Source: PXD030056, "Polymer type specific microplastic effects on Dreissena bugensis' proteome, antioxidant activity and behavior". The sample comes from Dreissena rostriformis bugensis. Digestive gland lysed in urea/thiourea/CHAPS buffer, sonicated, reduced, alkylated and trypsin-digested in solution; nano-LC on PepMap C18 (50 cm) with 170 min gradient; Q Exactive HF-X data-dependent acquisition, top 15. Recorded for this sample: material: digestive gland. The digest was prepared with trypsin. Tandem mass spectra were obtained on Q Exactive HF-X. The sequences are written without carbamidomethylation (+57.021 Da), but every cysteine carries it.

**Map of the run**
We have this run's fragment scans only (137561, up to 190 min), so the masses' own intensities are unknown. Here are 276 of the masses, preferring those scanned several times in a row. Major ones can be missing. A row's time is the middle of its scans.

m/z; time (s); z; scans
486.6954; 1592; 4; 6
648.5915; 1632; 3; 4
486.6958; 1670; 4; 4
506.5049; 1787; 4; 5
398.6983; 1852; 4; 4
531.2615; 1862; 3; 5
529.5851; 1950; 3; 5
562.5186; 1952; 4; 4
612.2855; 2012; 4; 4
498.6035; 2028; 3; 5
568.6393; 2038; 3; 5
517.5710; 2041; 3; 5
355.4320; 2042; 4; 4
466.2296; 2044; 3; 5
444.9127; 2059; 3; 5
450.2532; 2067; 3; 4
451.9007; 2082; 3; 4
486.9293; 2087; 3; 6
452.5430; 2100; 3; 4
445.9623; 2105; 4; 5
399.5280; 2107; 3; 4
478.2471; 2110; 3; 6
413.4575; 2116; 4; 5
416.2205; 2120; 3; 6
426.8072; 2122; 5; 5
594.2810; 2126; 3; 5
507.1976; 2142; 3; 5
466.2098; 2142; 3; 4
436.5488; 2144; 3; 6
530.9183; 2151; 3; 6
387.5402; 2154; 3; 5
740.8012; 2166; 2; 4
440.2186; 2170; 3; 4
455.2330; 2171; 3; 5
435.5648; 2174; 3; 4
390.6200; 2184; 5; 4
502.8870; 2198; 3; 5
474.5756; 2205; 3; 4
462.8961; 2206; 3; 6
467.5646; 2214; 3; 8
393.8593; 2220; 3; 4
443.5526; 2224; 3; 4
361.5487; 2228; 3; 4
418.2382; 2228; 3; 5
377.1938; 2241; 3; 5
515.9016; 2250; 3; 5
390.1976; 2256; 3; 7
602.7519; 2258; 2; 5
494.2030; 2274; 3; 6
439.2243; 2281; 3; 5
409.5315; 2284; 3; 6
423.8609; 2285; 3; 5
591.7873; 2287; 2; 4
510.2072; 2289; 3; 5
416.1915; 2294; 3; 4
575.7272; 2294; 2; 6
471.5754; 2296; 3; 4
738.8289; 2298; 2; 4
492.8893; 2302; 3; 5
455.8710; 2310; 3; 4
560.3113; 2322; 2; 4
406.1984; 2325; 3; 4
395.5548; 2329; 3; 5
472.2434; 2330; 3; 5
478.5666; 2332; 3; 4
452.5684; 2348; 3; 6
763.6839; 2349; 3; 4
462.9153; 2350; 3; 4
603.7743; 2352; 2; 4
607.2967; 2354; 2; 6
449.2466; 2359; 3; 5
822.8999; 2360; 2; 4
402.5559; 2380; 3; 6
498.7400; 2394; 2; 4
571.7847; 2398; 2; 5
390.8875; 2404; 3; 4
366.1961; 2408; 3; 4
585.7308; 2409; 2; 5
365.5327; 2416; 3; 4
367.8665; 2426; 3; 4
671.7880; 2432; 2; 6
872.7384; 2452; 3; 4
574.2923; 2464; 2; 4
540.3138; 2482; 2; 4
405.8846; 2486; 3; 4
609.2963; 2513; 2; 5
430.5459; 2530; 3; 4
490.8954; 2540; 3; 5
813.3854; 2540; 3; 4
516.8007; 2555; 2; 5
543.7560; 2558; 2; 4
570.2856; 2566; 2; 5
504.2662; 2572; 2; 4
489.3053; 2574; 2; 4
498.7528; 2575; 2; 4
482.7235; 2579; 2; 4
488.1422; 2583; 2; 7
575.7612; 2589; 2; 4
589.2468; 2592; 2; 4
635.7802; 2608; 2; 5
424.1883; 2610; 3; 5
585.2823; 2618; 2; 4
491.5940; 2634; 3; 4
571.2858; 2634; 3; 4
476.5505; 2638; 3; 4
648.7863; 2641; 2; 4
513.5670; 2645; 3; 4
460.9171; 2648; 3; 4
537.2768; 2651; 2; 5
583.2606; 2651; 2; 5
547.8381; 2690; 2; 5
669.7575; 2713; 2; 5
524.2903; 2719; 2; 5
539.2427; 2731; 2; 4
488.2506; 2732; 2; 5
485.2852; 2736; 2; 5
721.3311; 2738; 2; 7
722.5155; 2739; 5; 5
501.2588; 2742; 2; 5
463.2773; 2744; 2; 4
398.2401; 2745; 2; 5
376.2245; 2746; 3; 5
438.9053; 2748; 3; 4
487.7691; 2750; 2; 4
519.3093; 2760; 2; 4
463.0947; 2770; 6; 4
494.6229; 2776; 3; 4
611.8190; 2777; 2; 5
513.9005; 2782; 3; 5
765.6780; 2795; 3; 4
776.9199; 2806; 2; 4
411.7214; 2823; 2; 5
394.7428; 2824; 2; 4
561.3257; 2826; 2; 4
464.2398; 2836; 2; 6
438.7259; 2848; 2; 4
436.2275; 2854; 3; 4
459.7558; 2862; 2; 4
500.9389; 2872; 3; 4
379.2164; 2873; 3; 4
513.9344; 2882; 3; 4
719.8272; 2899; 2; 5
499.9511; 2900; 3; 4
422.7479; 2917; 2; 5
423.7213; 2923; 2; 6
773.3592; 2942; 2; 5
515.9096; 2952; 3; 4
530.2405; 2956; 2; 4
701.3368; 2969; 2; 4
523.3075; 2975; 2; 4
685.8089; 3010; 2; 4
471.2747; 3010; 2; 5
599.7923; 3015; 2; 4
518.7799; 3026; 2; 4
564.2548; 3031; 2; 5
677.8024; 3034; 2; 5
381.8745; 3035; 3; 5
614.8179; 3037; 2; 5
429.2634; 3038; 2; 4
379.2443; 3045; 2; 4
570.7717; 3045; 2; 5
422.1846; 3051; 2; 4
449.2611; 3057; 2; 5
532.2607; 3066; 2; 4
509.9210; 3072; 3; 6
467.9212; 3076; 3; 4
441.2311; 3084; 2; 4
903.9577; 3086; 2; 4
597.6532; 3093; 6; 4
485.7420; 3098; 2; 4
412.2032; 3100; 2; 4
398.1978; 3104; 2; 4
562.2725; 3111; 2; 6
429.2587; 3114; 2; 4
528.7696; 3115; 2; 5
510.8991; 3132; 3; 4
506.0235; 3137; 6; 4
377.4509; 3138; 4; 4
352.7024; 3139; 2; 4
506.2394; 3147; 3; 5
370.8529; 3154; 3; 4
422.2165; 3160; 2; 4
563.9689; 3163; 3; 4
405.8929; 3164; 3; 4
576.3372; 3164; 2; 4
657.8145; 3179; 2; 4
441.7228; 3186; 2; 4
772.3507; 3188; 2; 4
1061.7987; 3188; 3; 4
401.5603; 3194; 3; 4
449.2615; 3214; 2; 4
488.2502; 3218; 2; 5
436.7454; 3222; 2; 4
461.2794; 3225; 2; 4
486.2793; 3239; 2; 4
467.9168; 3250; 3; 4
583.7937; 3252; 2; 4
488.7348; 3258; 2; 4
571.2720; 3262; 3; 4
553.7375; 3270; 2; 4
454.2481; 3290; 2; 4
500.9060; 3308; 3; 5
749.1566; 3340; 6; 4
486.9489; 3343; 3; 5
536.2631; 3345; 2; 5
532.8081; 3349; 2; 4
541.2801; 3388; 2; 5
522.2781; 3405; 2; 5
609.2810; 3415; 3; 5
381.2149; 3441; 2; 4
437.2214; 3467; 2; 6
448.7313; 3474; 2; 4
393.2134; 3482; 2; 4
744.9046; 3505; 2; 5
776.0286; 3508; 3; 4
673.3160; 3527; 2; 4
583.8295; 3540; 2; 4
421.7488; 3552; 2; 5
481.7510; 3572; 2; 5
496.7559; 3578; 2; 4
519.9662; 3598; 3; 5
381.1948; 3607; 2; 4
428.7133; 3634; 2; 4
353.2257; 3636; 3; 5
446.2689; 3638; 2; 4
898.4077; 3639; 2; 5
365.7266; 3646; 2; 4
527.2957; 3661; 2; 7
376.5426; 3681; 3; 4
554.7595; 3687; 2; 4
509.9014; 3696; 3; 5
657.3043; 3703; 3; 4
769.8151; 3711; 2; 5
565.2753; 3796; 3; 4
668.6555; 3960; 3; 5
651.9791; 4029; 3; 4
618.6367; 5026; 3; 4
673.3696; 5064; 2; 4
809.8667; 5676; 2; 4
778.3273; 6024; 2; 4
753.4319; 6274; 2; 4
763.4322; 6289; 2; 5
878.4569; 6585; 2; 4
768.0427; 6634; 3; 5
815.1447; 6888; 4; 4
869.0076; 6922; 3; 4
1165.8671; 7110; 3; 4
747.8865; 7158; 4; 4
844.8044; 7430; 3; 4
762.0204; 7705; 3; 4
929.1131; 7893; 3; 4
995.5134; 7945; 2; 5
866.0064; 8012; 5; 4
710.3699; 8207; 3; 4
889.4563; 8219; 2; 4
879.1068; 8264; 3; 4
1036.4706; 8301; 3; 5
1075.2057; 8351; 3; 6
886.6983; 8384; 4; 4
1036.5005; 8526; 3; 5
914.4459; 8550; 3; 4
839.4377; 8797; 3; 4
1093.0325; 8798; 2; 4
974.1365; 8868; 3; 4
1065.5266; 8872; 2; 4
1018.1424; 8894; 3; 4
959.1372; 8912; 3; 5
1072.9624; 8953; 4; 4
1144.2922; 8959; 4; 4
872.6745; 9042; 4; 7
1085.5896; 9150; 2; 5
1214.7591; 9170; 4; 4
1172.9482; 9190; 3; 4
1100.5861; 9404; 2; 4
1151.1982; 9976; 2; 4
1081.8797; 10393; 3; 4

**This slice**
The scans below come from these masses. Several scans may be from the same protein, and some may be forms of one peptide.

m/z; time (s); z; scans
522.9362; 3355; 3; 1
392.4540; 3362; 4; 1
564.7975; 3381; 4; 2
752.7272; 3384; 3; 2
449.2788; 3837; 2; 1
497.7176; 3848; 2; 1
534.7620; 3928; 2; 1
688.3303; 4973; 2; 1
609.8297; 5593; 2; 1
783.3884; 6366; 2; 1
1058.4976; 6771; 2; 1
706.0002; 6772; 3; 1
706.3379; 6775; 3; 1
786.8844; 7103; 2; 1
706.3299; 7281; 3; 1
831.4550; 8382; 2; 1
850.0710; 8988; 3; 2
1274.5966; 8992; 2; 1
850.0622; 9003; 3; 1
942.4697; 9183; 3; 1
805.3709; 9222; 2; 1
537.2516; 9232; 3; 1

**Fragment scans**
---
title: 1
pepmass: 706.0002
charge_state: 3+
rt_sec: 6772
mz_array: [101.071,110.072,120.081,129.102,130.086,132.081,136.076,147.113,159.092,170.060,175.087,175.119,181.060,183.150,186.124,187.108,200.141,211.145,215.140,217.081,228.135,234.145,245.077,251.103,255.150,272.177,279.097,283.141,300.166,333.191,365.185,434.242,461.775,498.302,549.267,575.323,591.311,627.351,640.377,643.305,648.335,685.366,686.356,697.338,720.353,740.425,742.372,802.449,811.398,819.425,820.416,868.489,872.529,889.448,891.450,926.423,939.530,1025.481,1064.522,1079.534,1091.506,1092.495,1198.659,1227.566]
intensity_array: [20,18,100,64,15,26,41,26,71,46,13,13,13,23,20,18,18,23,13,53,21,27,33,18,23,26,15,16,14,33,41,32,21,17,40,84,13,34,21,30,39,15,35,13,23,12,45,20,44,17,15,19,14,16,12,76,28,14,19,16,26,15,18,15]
Best match: DENGKVVFSDVDYVDTWK
Posterior probability: 99%
Protein: NADP-dependent oxidoreductase domain-containing protein (DPMN_014309, A0A9D4S3C2, Dreissena polymorpha)
Fragment assignments:
immonium F 120.081
y7 926.423
immonium W 159.092
y1-H2O 129.102
a2 217.081
b7 742.372
y6 811.398
immonium Y 136.076
y4 549.267
y5 648.335
b2 245.077
y2 333.191
y3 434.242
b6 643.305
y1 147.113
b10 1091.506
internal-GK 186.124
internal-DY-CO 251.103
b8 889.448
internal-DY 279.097
y1-NH3 130.086
y10 1227.566
y8 1025.481
internal-NGK 300.166

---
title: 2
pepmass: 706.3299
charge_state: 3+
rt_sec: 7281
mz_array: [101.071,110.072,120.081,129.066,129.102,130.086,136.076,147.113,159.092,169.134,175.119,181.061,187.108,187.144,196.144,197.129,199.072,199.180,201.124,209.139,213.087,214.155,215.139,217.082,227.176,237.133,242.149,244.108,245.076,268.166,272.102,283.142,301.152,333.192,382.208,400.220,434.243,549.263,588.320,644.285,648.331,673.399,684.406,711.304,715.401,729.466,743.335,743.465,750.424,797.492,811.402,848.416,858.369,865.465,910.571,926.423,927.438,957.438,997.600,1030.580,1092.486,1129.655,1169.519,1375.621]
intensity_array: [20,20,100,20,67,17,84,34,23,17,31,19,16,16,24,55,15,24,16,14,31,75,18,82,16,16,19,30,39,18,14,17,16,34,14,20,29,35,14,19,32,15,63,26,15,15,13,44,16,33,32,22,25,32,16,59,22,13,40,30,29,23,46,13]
Relative to scan 1, this peptide measures about 0.99 Da heavier. The peaks in common include scan 1's b2, y1, y2, y3, y4, y5, y6 and y7. Shifted by that mass: that scan's b6 to 644.285, b10 to 1092.486.
Best match: DEN[+0.9840]GKVVFSDVDYVDTWK
Posterior probability: 95%
Protein: NADP-dependent oxidoreductase domain-containing protein (DPMN_014309, A0A9D4S3C2, Dreissena polymorpha)
Fragment assignments:
immonium F 120.081
immonium Y 136.076
a2 217.082
y1-H2O 129.102
y7 926.423
b2 245.076
y4 549.263
y2 333.192
y1 147.113
y6 811.402
y5 648.331
b10 1092.486
y3 434.243
immonium W 159.092
internal-N[+0.9840]GKV 400.220
b6 644.285
y1-NH3 130.086
internal-N[+0.9840]GK 301.152

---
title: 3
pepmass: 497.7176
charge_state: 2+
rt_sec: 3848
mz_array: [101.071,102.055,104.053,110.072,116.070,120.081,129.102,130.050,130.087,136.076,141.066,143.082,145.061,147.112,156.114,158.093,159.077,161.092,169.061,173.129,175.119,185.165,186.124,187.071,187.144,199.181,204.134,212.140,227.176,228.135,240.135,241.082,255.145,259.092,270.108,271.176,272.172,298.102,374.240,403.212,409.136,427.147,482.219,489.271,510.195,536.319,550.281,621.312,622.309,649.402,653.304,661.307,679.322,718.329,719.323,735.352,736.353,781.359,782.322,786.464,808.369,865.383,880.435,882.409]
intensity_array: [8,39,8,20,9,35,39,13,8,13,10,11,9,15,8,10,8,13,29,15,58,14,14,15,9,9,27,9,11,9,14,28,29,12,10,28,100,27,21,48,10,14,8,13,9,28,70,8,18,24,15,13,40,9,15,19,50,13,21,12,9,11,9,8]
Best match: EGEEFMPR
Posterior probability: 99%
Protein: NADP-dependent oxidoreductase domain-containing protein (DPMN_014309, A0A9D4S3C2, Dreissena polymorpha)
Fragment assignments:
y2 272.172
y4 550.281
y1 175.119
y3 403.212
y5 679.322
a1 102.055
immonium F 120.081
y2-NH3 255.145
b2-H2O 169.061
internal-EE-H2O 241.082
b3-H2O 298.102
b2 187.071
b4-H2O 427.147
y5-H2O 661.307
internal-EE 259.092
y7 865.383
y1-NH3 158.093
y6 808.369
immonium M 104.053
a2 159.077

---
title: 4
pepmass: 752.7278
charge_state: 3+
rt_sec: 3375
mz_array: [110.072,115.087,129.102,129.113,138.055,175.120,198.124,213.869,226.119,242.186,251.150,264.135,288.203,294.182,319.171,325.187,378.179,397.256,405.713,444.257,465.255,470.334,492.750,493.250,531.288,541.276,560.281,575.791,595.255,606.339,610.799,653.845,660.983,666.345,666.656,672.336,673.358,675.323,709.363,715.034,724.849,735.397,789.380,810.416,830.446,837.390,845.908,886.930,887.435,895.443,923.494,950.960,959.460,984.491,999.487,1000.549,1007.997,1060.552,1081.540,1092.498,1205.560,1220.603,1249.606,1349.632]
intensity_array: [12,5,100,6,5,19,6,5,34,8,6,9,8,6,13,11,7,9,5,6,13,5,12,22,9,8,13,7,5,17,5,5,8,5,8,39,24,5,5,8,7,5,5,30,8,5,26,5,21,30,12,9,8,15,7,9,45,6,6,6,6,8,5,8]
Best match: IKPQVNQVECHLHLQQER
Posterior probability: 99%
Protein: NADP-dependent oxidoreductase domain-containing protein (DPMN_014309, A0A9D4S3C2, Dreissena polymorpha)
Fragment assignments:
y16 2+ 1007.997
y16 3+ 672.336
y6 810.416
y14 2+ 895.443
y13 2+ 845.908
y5 673.358
y1 175.120
y4 560.281
immonium H 110.072
y7 923.494
internal-PQV 325.187
y15-NH3 2+ 950.960
y17 3+ 715.034
b2 242.186
y10 1349.632
y9 1220.603
y15 2+ 959.460
y16-NH3 2+ 999.487
y11 2+ 724.849
y8 1060.552
immonium R 129.113
y13-NH3 2+ 837.390
y6 2+ 405.713
y9 2+ 610.799
y10 2+ 675.323
y14-NH3 2+ 886.930

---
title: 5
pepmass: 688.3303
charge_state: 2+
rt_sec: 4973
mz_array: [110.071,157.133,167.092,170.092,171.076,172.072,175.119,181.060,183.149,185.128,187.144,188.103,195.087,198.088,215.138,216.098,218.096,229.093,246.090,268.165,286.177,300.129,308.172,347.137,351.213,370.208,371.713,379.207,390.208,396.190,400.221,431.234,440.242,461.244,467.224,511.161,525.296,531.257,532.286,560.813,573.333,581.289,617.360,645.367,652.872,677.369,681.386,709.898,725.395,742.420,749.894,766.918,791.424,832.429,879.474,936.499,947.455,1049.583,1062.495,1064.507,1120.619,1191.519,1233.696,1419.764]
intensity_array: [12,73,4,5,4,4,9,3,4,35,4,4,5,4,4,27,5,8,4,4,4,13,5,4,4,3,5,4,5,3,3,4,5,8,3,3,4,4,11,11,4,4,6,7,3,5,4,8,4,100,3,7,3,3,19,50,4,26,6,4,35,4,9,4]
Best match: ALEDCVDEGLVR
Posterior probability: 90%
Protein: NADP-dependent oxidoreductase domain-containing protein (DPMN_014309, A0A9D4S3C2, Dreissena polymorpha)
Fragment assignments:
a2 157.133
b2 185.128
y1 175.119
y9 1062.495
a3 286.177
y5 573.333
y10 1191.519
y8 947.455

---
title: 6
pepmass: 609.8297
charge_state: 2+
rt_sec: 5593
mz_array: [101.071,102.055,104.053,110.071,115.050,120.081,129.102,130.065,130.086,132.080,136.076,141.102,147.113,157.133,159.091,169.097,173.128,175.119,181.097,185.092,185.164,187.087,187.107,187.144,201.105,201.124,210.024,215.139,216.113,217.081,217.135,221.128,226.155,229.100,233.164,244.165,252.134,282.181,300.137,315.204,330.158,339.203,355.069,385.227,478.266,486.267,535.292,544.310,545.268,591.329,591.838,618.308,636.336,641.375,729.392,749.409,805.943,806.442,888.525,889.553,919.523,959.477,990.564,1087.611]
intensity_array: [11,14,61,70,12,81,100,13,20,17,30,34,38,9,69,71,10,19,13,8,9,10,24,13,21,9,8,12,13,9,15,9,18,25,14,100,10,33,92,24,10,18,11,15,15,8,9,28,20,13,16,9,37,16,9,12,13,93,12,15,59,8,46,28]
Best match: MPALGLGTYAPK
Posterior probability: 99%
Protein: NADP-dependent oxidoreductase domain-containing protein (DPMN_014309, A0A9D4S3C2, Dreissena polymorpha)
Fragment assignments:
y1-H2O 129.102
y2 244.165
y8 806.442
b3 300.137
internal-PA 169.097
immonium M 104.053
y9 919.523
y10 990.564
y1 147.113
y6 636.336
internal-PA-CO 141.102
internal-PAL 282.181
immonium Y 136.076
y11 2+ 544.310
y11 1087.611
b2 229.100
y3 315.204
a2 201.105
y1-NH3 130.086
y2-H2O 226.155
internal-PALG 339.203
y4 478.266

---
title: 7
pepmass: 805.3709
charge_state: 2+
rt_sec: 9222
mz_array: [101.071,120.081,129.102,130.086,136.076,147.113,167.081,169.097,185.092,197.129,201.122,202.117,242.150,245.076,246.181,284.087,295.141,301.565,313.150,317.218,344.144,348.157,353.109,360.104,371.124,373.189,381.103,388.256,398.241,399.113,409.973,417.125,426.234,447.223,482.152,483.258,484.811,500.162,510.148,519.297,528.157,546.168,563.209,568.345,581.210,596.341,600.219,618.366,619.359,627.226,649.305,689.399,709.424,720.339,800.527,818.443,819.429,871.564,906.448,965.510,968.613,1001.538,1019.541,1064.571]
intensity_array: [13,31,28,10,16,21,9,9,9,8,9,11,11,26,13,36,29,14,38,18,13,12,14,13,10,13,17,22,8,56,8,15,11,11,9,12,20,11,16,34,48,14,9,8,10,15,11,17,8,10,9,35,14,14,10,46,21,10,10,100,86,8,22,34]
Best match: EGDDEVFEAVMAAVK
Posterior probability: 99%
Protein: NADP-dependent oxidoreductase domain-containing protein (DPMN_014309, A0A9D4S3C2, Dreissena polymorpha)
Fragment assignments:
y9 965.510
b4-H2O 399.113
b5-H2O 528.157
y8 818.443
b3-H2O 284.087
y7 689.399
y10 1064.571
y5 519.297
immonium F 120.081
y1-H2O 129.102
internal-DE 245.076
y4 388.256
y1 147.113
y3 317.218
y6 618.366
b4 417.125
b5 546.168
y2 246.181
internal-DDE 360.104
internal-AVMA 373.189
internal-DEV 344.144
internal-FEA 348.157
y9 2+ 483.258
internal-AAV 242.150
internal-VFEA 447.223
y1-NH3 130.086
b6-H2O 627.226

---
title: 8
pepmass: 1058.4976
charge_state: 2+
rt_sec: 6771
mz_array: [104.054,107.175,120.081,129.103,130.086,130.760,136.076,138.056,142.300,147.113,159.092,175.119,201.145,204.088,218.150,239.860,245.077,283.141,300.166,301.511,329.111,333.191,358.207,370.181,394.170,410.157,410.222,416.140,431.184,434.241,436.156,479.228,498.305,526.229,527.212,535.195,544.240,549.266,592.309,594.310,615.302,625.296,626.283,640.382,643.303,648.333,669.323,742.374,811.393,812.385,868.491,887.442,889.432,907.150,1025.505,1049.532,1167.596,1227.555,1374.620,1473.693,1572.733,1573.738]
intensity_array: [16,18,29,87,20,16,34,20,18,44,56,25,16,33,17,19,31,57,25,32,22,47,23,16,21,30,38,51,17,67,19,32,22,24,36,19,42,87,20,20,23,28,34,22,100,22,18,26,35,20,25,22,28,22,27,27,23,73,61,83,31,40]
Same neutral mass as scan 1, in a different charge state and at about the same time. Shared peaks include that scan's b8, y1, y2, y3, y4, y5, y6 and y10.
Best match: DENGKVVFSDVDYVDTWK
Posterior probability: 99%
Protein: NADP-dependent oxidoreductase domain-containing protein (DPMN_014309, A0A9D4S3C2, Dreissena polymorpha)
Fragment assignments:
b6 643.303
y1-H2O 129.103
y4 549.266
y12 1473.693
y10 1227.555
y3 434.241
y11 1374.620
immonium W 159.092
b4 416.140
y2 333.191
y1 147.113
b5 544.240
y13 13C 1573.738
b5-NH3 527.212
y6 811.393
immonium Y 136.076
b6-NH3 626.283
b2 245.077
y13 1572.733
immonium F 120.081
b6-H2O 625.296
b8 889.432
y8 1025.505
b7 742.374
internal-NGK 300.166
b5-H2O 526.229
y5 648.333
y1-NH3 130.086

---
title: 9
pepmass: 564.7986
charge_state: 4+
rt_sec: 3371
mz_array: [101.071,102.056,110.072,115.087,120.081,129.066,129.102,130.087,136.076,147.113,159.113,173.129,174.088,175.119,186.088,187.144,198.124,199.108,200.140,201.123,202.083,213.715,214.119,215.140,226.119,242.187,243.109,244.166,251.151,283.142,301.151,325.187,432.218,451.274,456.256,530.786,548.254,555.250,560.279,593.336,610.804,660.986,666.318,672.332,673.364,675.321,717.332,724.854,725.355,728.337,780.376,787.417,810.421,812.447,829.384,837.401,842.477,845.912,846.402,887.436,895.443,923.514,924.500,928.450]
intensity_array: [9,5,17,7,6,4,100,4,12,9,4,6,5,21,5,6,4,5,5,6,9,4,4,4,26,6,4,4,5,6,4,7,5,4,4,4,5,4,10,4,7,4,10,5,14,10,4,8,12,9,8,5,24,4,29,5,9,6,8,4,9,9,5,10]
Same neutral mass as scan 4, in a different charge state and at about the same time. Recurring here: scan 4's y6, y7, y9 2+, y10 2+, y11 2+, y13 2+, y14 2+ and y16 3+.
Best match: IKPQVNQVECHLHLQQER
Posterior probability: 99%
Protein: NADP-dependent oxidoreductase domain-containing protein (DPMN_014309, A0A9D4S3C2, Dreissena polymorpha)
Fragment assignments:
y6 810.421
y1 175.119
immonium H 110.072
y5 673.364
y11 2+ 13C 725.355
y10-H2O 2+ 666.318
y4 560.279
y10 2+ 675.321
y14 2+ 895.443
y7 923.514
immonium Q 101.071
y12-NH3 2+ 780.376
y11 2+ 724.854
internal-PQV 325.187
y9 2+ 610.804
y13 2+ 845.912
b2 242.187
y16 3+ 672.332
y13-NH3 2+ 837.401
y3 432.218
immonium E 102.056
y8 2+ 530.786

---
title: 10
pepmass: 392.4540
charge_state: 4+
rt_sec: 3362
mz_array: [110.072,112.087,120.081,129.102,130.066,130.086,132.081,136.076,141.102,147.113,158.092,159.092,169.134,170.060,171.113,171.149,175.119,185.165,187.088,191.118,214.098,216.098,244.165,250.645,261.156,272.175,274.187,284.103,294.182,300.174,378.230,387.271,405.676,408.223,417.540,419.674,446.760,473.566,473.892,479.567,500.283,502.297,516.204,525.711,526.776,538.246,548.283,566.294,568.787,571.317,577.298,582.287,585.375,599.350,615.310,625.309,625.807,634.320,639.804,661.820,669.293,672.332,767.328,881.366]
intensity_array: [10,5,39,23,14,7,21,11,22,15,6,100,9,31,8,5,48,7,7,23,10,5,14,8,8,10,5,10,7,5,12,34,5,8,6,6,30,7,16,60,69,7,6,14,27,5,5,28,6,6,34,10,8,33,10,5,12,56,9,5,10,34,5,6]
Best match: LWNTCHRPDLVR
Posterior probability: 99%
Protein: NADP-dependent oxidoreductase domain-containing protein (DPMN_014309, A0A9D4S3C2, Dreissena polymorpha)
Fragment assignments:
immonium W 159.092
y10 2+ 634.320
y1 175.119
y3 387.271
y9 2+ 577.298
y5 599.350
y7 2+ 446.760
y8 2+ 526.776
y10-NH3 2+ 625.807
y6 2+ 378.230
a2 272.175
immonium H 110.072
y4 502.297
y1-NH3 158.092
y9-NH3 2+ 568.787
b2 300.174
y10-H2O 2+ 625.309
immonium R-NH3 112.087
y2 274.187
internal-NT 216.098

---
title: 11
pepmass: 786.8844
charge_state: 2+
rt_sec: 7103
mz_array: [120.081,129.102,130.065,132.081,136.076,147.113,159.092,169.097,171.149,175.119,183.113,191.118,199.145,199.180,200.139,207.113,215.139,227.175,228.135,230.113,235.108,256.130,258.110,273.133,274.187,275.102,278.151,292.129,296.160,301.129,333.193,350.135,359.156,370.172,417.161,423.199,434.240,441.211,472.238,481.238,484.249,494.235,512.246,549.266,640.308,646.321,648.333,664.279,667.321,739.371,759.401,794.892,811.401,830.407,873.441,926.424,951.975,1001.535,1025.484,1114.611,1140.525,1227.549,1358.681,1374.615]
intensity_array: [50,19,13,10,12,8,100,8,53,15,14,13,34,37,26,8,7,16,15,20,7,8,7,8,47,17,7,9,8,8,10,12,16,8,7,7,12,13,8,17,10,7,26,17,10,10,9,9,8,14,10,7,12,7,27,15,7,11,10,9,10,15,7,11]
Compared with scan 1, the neutral mass is about 543.22 Da lighter. Shared peaks include scan 1's y2, y3, y4, y5, y6, y7, y8 and y10. Moved by the same mass: scan 1's b7 to 199.145 (b2 here).
Best match: VVFSDVDYVDTWK
Posterior probability: 99%
Protein: NADP-dependent oxidoreductase domain-containing protein (DPMN_014309, A0A9D4S3C2, Dreissena polymorpha)
Fragment assignments:
immonium W 159.092
a2 171.149
immonium F 120.081
b2 199.145
y1-H2O 129.102
y4 549.266
y7 926.424
y10 1227.549
y3 434.240
y6 811.401
immonium Y 136.076
internal-FSD 350.135
y11 1374.615
y9 1140.525
y8 1025.484
y2 333.193
y5 648.333
y1 147.113
internal-SDVD 417.161

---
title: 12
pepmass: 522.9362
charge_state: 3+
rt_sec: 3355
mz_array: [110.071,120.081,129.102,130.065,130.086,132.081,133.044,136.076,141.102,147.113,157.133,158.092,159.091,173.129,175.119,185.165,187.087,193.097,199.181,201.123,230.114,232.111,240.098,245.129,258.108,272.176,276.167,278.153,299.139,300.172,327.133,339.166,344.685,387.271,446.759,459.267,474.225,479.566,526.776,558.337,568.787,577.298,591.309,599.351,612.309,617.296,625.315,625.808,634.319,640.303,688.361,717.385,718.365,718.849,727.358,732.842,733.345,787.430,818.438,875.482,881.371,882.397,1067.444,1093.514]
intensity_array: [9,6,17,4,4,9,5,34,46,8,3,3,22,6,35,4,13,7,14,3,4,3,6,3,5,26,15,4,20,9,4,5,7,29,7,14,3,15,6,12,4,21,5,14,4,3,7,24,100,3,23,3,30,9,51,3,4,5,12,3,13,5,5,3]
Same neutral mass as scan 10, at another charge and at about the same time. The peaks in common include that scan's b2, y1, y3, y5, y7 2+, y8 2+, y9 2+ and y10 2+.
Best match: LWNTCHRPDLVR
Posterior probability: 99%
Protein: NADP-dependent oxidoreductase domain-containing protein (DPMN_014309, A0A9D4S3C2, Dreissena polymorpha)
Fragment assignments:
y10 2+ 634.319
y11 2+ 727.358
y1 175.119
y3 387.271
a2 272.176
y10-NH3 2+ 625.808
immonium W 159.091
y9 2+ 577.298
y5 599.351
b2 300.172
immonium H 110.071
y11-NH3 2+ 718.849
y10-H2O 2+ 625.315
y7 2+ 446.759
y8 2+ 526.776
immonium C(cam) 133.044
y9-NH3 2+ 568.787
y1-NH3 158.092
y7-NH3 875.482

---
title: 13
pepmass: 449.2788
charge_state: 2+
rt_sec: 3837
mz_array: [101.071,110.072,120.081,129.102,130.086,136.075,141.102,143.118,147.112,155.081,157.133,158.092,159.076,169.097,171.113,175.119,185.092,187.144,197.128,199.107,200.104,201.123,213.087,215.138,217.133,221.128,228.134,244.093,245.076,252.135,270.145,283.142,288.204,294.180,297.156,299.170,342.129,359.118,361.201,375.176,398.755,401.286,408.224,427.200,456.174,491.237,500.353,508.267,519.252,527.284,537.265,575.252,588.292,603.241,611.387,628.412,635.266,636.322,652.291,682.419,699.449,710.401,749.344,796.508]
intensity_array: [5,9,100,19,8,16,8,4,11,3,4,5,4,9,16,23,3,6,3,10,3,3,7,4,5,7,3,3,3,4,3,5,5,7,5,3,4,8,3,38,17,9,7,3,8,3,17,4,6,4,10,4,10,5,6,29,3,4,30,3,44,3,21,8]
Best match: TPAQVILR
Posterior probability: 99%
Protein: NADP-dependent oxidoreductase domain-containing protein (DPMN_014309, A0A9D4S3C2, Dreissena polymorpha)
Fragment assignments:
y6 699.449
y5 628.412
y1 175.119
y4 500.353
y7 2+ 398.755
a2 171.113
b2 199.107
y3 401.286
y7 796.508
y5-NH3 611.387
y1-NH3 158.092
y2 288.204
internal-PAQ 297.156
immonium Q 101.071
b3-H2O 252.135
internal-AQV 299.170
b3 270.145
y6-NH3 682.419

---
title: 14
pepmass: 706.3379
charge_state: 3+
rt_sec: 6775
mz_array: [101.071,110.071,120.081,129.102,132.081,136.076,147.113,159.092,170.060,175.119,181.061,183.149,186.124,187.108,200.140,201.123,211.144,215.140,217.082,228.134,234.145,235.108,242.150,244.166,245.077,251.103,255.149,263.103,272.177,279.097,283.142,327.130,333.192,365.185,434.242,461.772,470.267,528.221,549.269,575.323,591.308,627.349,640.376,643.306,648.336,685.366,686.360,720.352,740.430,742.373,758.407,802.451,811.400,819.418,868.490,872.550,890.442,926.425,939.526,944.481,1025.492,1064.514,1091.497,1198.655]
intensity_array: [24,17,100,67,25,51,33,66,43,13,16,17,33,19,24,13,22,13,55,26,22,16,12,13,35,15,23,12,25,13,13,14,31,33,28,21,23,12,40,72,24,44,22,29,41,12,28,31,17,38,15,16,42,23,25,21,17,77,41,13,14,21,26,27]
Best match: DENGKVVFSDVDYVDTWK with an M+1 precursor
Posterior probability: 99%
Protein: NADP-dependent oxidoreductase domain-containing protein (DPMN_014309, A0A9D4S3C2, Dreissena polymorpha)
Fragment assignments:
immonium F 120.081
y7 926.425
y1-H2O 129.102
immonium W 159.092
a2 217.082
immonium Y 136.076
y6 811.400
y5 648.336
y4 549.269
b7 742.373
b2 245.077
y1 147.113
y2 333.192
b6 643.306
y3 434.242
b10 1091.497
y8 1025.492

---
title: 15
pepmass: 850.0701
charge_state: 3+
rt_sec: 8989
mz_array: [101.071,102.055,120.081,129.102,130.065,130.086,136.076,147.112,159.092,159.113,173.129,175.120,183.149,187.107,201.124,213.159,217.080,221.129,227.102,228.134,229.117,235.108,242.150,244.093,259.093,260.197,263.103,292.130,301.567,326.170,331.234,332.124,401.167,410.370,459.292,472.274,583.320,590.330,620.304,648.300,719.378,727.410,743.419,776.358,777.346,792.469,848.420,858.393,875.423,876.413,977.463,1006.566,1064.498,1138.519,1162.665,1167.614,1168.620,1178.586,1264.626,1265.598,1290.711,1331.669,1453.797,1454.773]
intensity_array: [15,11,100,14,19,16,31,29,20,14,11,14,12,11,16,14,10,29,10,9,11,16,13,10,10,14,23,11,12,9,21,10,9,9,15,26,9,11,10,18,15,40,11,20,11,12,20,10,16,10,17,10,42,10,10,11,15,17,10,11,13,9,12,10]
Best match: IQENYQVFDFSLSEEEMQALK
Posterior probability: 99%
Protein: NADP-dependent oxidoreductase domain-containing protein (DPMN_014309, A0A9D4S3C2, Dreissena polymorpha)
Fragment assignments:
immonium F 120.081
y9 1064.498
immonium Y 136.076
y1 147.112
internal-FD 263.103
y3 331.234
b6 776.358
y7 848.420
b5 648.300
y8 977.463
b7 875.423
internal-SL 201.124
y1-NH3 130.086
internal-FS 235.108
immonium Q 101.071
y4 459.292
y6 719.378
y1-H2O 129.102
y2 260.197
b2 242.150
internal-SL-CO 173.129
internal-YQ 292.130
immonium E 102.055
y5 590.330
b7-NH3 858.393
internal-SE 217.080
internal-EN 244.093
internal-EE 259.093
a5 620.304
internal-QV 228.134

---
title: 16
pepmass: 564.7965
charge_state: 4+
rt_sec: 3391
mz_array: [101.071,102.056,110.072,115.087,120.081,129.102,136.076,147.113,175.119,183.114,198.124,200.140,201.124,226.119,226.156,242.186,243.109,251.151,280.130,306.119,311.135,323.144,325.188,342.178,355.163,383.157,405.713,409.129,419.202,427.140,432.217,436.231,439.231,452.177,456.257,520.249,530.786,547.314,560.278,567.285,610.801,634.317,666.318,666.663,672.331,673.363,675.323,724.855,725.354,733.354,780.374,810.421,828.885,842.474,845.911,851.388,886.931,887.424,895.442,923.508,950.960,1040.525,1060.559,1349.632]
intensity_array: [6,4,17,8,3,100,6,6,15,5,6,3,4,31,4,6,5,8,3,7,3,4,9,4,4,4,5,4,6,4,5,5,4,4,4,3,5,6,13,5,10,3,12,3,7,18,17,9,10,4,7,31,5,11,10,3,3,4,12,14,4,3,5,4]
The same neutral mass as scan 4, in a different charge state and at about the same time. The peaks in common include that scan's y8, y9 2+, y10, y10 2+, y11 2+, y13 2+, y14 2+ and y16 3+.
Best match: IKPQVNQVECHLHLQQER
Posterior probability: 99%
Protein: NADP-dependent oxidoreductase domain-containing protein (DPMN_014309, A0A9D4S3C2, Dreissena polymorpha)
Fragment assignments:
internal-PQ 226.119
y6 810.421
y5 673.363
y10 2+ 675.323
immonium H 110.072
y1 175.119
y7 923.508
y4 560.278
y10-H2O 2+ 666.318
y14 2+ 895.442
y11 2+ 13C 725.354
y13 2+ 845.911
y9 2+ 610.801
y11 2+ 724.855
internal-PQV 325.188
internal-HL 251.151
y12-NH3 2+ 780.374
y16 3+ 672.331
b2 242.186
immonium Q 101.071
internal-PQ-CO 198.124
internal-PQVNQ 567.285
y6 2+ 405.713
y3 432.217
y8 2+ 530.786
internal-NQ 243.109
y8 1060.559
internal-QVN 342.178
immonium E 102.056
y15-NH3 2+ 950.960
y10 1349.632
internal-PQVN 439.231
internal-ECH-H2O 409.129
internal-KP 226.156
internal-ECH 427.140
y14-NH3 2+ 886.931

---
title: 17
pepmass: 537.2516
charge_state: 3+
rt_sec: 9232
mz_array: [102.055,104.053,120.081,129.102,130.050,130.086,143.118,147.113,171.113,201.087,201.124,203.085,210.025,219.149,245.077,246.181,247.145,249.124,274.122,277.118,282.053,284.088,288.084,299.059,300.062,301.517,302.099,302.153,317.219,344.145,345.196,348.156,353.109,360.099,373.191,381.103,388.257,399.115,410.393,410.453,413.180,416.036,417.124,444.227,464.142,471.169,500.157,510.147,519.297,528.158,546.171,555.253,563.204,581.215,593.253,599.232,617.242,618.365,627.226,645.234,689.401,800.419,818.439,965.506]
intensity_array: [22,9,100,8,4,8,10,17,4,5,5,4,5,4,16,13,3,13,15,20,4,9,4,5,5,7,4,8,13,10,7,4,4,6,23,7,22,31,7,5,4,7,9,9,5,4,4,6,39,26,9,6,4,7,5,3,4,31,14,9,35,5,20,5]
The same neutral mass as scan 7, in a different charge state and at about the same time. Shared peaks include that scan's y2, y3, y4, y5, y6, y7, y8 and y9.
Best match: EGDDEVFEAVMAAVK
Posterior probability: 99%
Protein: NADP-dependent oxidoreductase domain-containing protein (DPMN_014309, A0A9D4S3C2, Dreissena polymorpha)
Fragment assignments:
immonium F 120.081
y5 519.297
y7 689.401
y6 618.365
b4-H2O 399.115
b5-H2O 528.158
internal-AVMA 373.191
y4 388.257
a1 102.055
y8 818.439
internal-FE 277.118
y1 147.113
internal-DE 245.077
internal-MAA 274.122
b6-H2O 627.226
internal-FE-CO 249.124
y2 246.181
y3 317.219
internal-DEV 344.145
internal-AV-CO 143.118
immonium M 104.053
b5 546.171
b6 645.234
b3-H2O 284.088
b4 417.124
y1-H2O 129.102
y1-NH3 130.086
internal-AVM 302.153
internal-EA 201.087
y9 965.506
internal-AV 171.113
b3 302.099
internal-FEA 348.156
a6 617.242
internal-GDD 288.084
internal-MA 203.085
internal-VF-CO 219.149
internal-VF 247.145

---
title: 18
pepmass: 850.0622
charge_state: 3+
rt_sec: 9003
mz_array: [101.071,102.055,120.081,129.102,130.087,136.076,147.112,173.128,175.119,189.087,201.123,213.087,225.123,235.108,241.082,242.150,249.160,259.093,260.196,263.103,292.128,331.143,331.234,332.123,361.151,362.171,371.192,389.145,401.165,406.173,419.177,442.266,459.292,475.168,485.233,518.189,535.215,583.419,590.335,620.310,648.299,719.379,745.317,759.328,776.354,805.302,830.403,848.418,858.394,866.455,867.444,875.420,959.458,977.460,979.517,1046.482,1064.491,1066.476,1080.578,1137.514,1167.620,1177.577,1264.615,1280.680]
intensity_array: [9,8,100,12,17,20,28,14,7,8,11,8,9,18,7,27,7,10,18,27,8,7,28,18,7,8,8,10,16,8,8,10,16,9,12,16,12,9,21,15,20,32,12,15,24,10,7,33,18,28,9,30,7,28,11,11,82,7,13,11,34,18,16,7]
The same precursor as scan 15 and at about the same time. Recurring here: scan 15's y2, y3, y4, y5, y6, y7, y8 and y9.
Best match: IQENYQVFDFSLSEEEMQALK
Posterior probability: 90%
Protein: NADP-dependent oxidoreductase domain-containing protein (DPMN_014309, A0A9D4S3C2, Dreissena polymorpha)
Fragment assignments:
immonium F 120.081
y9 1064.491
y7 848.418
y6 719.379
b7 875.420
y1 147.112
y8 977.460
y3 331.234
internal-FD 263.103
b2 242.150
b6 776.354
y5 590.335
b5 648.299
immonium Y 136.076
b7-NH3 858.394
internal-FS 235.108
y2 260.196
y10 1177.577
y1-NH3 130.087
y4 459.292
internal-EEMQ 518.189
y11 1264.615
b6-NH3 759.328
internal-SL-CO 173.128
internal-QENY 535.215
b4 485.233
y1-H2O 129.102
y9-H2O 1046.482
internal-SL 201.123
b9 1137.514
y4-NH3 442.266
internal-EE 259.093
internal-SEEE 475.168
immonium Q 101.071
b2-NH3 225.123
internal-VFD 362.171
internal-NYQ 406.173
immonium E 102.055
internal-YQ 292.128
b3 371.192
internal-MQA 331.143
y8-H2O 959.458
y7-H2O 830.403
internal-EE-H2O 241.082

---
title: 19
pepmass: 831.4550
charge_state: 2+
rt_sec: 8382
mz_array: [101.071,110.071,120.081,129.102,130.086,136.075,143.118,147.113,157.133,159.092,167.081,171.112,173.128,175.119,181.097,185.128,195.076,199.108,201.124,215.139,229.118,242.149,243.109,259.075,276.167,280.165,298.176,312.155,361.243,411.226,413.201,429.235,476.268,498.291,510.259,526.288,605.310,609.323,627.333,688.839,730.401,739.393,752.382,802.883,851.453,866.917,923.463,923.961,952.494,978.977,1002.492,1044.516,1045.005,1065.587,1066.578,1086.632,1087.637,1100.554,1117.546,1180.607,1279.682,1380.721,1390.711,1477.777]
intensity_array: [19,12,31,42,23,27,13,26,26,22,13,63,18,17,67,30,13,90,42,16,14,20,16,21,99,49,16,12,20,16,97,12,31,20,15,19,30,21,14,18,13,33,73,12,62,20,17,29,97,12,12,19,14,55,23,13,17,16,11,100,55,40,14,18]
Best match: IAPTVDLTVFEDTIK
Posterior probability: 75%
Fragment assignments:
y10 1180.607
internal-PTVD 413.201
y8 952.494
y6 752.382
y7 851.453
y9 1065.587
y11 1279.682
internal-PTV-H2O 280.165
y1-H2O 129.102
y12 1380.721
y13 2+ 739.393
immonium F 120.081
y4 476.268
b2 185.128
y5 605.310
a2 157.133
y1 147.113
y1-NH3 130.086
y3 361.243
internal-PTVDL 526.288
y13 1477.777
internal-PTV 298.176
internal-PTVDLT 627.333
internal-TVDL 429.235

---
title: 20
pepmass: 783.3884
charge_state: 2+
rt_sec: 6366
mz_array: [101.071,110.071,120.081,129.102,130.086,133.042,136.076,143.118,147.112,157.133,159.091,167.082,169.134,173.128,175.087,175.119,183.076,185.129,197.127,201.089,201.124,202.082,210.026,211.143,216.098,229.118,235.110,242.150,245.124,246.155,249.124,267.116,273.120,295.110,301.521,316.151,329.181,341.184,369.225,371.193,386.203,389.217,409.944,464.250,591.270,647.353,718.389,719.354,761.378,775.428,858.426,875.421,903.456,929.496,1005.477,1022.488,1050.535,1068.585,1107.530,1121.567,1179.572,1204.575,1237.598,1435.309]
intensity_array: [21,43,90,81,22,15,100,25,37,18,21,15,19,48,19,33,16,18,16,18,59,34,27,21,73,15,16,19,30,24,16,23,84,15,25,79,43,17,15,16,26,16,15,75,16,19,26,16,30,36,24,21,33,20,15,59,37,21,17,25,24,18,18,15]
Best match: TNLAMMEPTLPGYK
Posterior probability: 90%
Protein: phosphoenolpyruvate carboxykinase (GTP) (DPMN_174515, A0A9D4E797, Dreissena polymorpha)
Fragment assignments:
immonium Y 136.076
y1-H2O 129.102
y4 464.250
b2 216.098
b3 329.181
y1 147.112
y7 775.428
y1-NH3 130.086
y11 1237.598
Probably co-isolated: SGGAIEFGQAMLQAGK (2+, m/z 782.89): b3 202.082, b4 273.120, b5 386.203, y6 647.353, y7 718.389, y10 1050.535

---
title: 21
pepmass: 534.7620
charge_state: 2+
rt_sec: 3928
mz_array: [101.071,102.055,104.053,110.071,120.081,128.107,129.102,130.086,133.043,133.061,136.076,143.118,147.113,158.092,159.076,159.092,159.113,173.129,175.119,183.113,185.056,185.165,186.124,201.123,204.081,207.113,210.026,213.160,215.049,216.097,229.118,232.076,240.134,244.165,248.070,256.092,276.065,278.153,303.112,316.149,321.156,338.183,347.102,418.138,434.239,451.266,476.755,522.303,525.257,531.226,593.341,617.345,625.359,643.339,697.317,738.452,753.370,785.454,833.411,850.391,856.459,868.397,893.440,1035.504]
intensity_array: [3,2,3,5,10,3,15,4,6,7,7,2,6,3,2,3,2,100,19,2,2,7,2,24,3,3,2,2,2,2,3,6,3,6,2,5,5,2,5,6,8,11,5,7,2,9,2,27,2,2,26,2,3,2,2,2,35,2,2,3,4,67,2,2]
Best match: SLDCAAIYR
Posterior probability: 99%
Protein: NADP-dependent oxidoreductase domain-containing protein (DPMN_014309, A0A9D4S3C2, Dreissena polymorpha)
Fragment assignments:
a2 173.129
y7 868.397
y6 753.370
y4 522.303
y5 593.341
b2 201.123
y1 175.119
y2 338.183
y3 451.266
y2-NH3 321.156
internal-DCAA 418.138
immonium Y 136.076
b3 316.149
internal-CA 232.076
immonium C(cam) 133.043
internal-DCA 347.102
internal-CAA 303.112
internal-DC 276.065
internal-LD 229.118
internal-CA-CO 204.081
y7-H2O 850.391
y1-NH3 158.092
y3-NH3 434.239
b2-H2O 183.113
internal-DC-CO 248.070

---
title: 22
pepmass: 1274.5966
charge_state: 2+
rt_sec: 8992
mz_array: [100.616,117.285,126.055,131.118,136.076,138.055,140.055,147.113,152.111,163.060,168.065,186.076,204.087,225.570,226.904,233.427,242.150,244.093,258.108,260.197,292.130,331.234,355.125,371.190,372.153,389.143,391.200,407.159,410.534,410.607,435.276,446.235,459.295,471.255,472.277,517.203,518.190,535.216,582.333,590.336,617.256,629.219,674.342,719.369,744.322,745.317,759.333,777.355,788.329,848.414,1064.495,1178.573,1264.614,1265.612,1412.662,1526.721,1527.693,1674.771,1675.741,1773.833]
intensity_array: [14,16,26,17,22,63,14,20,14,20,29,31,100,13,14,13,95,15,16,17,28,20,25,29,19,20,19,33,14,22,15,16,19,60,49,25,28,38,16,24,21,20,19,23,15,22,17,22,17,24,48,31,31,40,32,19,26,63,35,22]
The same neutral mass as scan 15, at another charge and at about the same time. Recurring here: that scan's y1, y2, y3, y4, y5, y6, y7 and y9.
Best match: IQENYQVFDFSLSEEEMQALK
Posterior probability: 99%
Protein: NADP-dependent oxidoreductase domain-containing protein (DPMN_014309, A0A9D4S3C2, Dreissena polymorpha)
Fragment assignments:
b2 242.150
y9 1064.495
precursor-H2O 2+ 1265.612
internal-QENY 535.216
internal-ENY 407.159
y11 1264.614
b3 371.190
internal-EEMQ 518.190
y5 590.336
y7 848.414
y6 719.369
immonium Y 136.076
internal-ENY-H2O 389.143
y1 147.113
y3 331.234
y13 1526.721
internal-QEN 372.153
internal-YQV 391.200
y4 459.295
y2 260.197
b6-NH3 759.333

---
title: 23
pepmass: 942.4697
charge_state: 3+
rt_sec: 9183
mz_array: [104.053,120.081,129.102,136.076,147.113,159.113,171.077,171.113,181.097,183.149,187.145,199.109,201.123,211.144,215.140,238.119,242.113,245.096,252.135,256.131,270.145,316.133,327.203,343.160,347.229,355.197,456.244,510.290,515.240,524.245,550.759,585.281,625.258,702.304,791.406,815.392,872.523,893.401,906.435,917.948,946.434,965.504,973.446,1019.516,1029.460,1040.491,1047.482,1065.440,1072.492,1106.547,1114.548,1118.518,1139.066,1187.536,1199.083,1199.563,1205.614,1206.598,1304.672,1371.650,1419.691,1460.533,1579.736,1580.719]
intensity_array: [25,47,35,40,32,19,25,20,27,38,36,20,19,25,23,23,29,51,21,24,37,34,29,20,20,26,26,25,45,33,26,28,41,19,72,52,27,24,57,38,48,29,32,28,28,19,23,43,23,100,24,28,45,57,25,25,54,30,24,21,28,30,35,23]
Best match: M[+15.9949]PALGLGTYAPKEGDDEVFEAVMAAVK
Posterior probability: 90%
Protein: NADP-dependent oxidoreductase domain-containing protein (DPMN_014309, A0A9D4S3C2, Dreissena polymorpha)
Fragment assignments:
b2 245.096
immonium F 120.081
immonium Y 136.076
y17 2+ 917.948
y1-H2O 129.102
b3 316.133
y1 147.113
y9 965.504
b2-CH4SO 181.097
immonium M 104.053
y23 2+ 1199.083
b3-CH4SO 252.135
y3 2+ 159.113

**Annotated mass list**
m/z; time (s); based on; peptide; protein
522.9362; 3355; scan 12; LWNTCHRPDLVR; NADP-dependent oxidoreductase domain-containing protein (A0A9D4S3C2)
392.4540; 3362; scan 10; LWNTCHRPDLVR; NADP-dependent oxidoreductase domain-containing protein (A0A9D4S3C2)
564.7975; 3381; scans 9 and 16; IKPQVNQVECHLHLQQER; NADP-dependent oxidoreductase domain-containing protein (A0A9D4S3C2)
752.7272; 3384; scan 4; IKPQVNQVECHLHLQQER; NADP-dependent oxidoreductase domain-containing protein (A0A9D4S3C2)
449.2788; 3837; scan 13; TPAQVILR; NADP-dependent oxidoreductase domain-containing protein (A0A9D4S3C2)
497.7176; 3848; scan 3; EGEEFMPR; NADP-dependent oxidoreductase domain-containing protein (A0A9D4S3C2)
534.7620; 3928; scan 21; SLDCAAIYR; NADP-dependent oxidoreductase domain-containing protein (A0A9D4S3C2)
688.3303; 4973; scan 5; ALEDCVDEGLVR; NADP-dependent oxidoreductase domain-containing protein (A0A9D4S3C2)
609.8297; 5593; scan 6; MPALGLGTYAPK; NADP-dependent oxidoreductase domain-containing protein (A0A9D4S3C2)
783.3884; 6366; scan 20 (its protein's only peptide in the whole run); TNLAMMEPTLPGYK; phosphoenolpyruvate carboxykinase (GTP) (A0A9D4E797) (rests on one peptide)
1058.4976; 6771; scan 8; DENGKVVFSDVDYVDTWK; NADP-dependent oxidoreductase domain-containing protein (A0A9D4S3C2)
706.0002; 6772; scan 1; DENGKVVFSDVDYVDTWK; NADP-dependent oxidoreductase domain-containing protein (A0A9D4S3C2)
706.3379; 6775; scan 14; DENGKVVFSDVDYVDTWK with an M+1 precursor; NADP-dependent oxidoreductase domain-containing protein (A0A9D4S3C2)
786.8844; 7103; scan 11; VVFSDVDYVDTWK; NADP-dependent oxidoreductase domain-containing protein (A0A9D4S3C2)
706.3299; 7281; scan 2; DEN[+0.9840]GKVVFSDVDYVDTWK; NADP-dependent oxidoreductase domain-containing protein (A0A9D4S3C2)
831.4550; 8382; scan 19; IAPTVDLTVFEDTIK (uncertain); -
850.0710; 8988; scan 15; IQENYQVFDFSLSEEEMQALK; NADP-dependent oxidoreductase domain-containing protein (A0A9D4S3C2)
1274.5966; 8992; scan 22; IQENYQVFDFSLSEEEMQALK; NADP-dependent oxidoreductase domain-containing protein (A0A9D4S3C2)
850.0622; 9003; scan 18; IQENYQVFDFSLSEEEMQALK; NADP-dependent oxidoreductase domain-containing protein (A0A9D4S3C2)
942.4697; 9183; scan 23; M[+15.9949]PALGLGTYAPKEGDDEVFEAVMAAVK; NADP-dependent oxidoreductase domain-containing protein (A0A9D4S3C2)
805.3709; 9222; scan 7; EGDDEVFEAVMAAVK; NADP-dependent oxidoreductase domain-containing protein (A0A9D4S3C2)
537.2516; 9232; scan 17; EGDDEVFEAVMAAVK; NADP-dependent oxidoreductase domain-containing protein (A0A9D4S3C2)

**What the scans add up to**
- Scans 1, 2, 3, 4, 5, 6, 7, 8, 9, 10, 11, 12, 13, 14, 15, 16, 17, 18, 21, 22 and 23: 12 peptides of NADP-dependent oxidoreductase domain-containing protein (DPMN_014309, A0A9D4S3C2, Dreissena polymorpha). These scans cover residues 15-41, 46-54, 83-94, 122-159, 180-197, 250-257 and 276-296 of its 322 residues.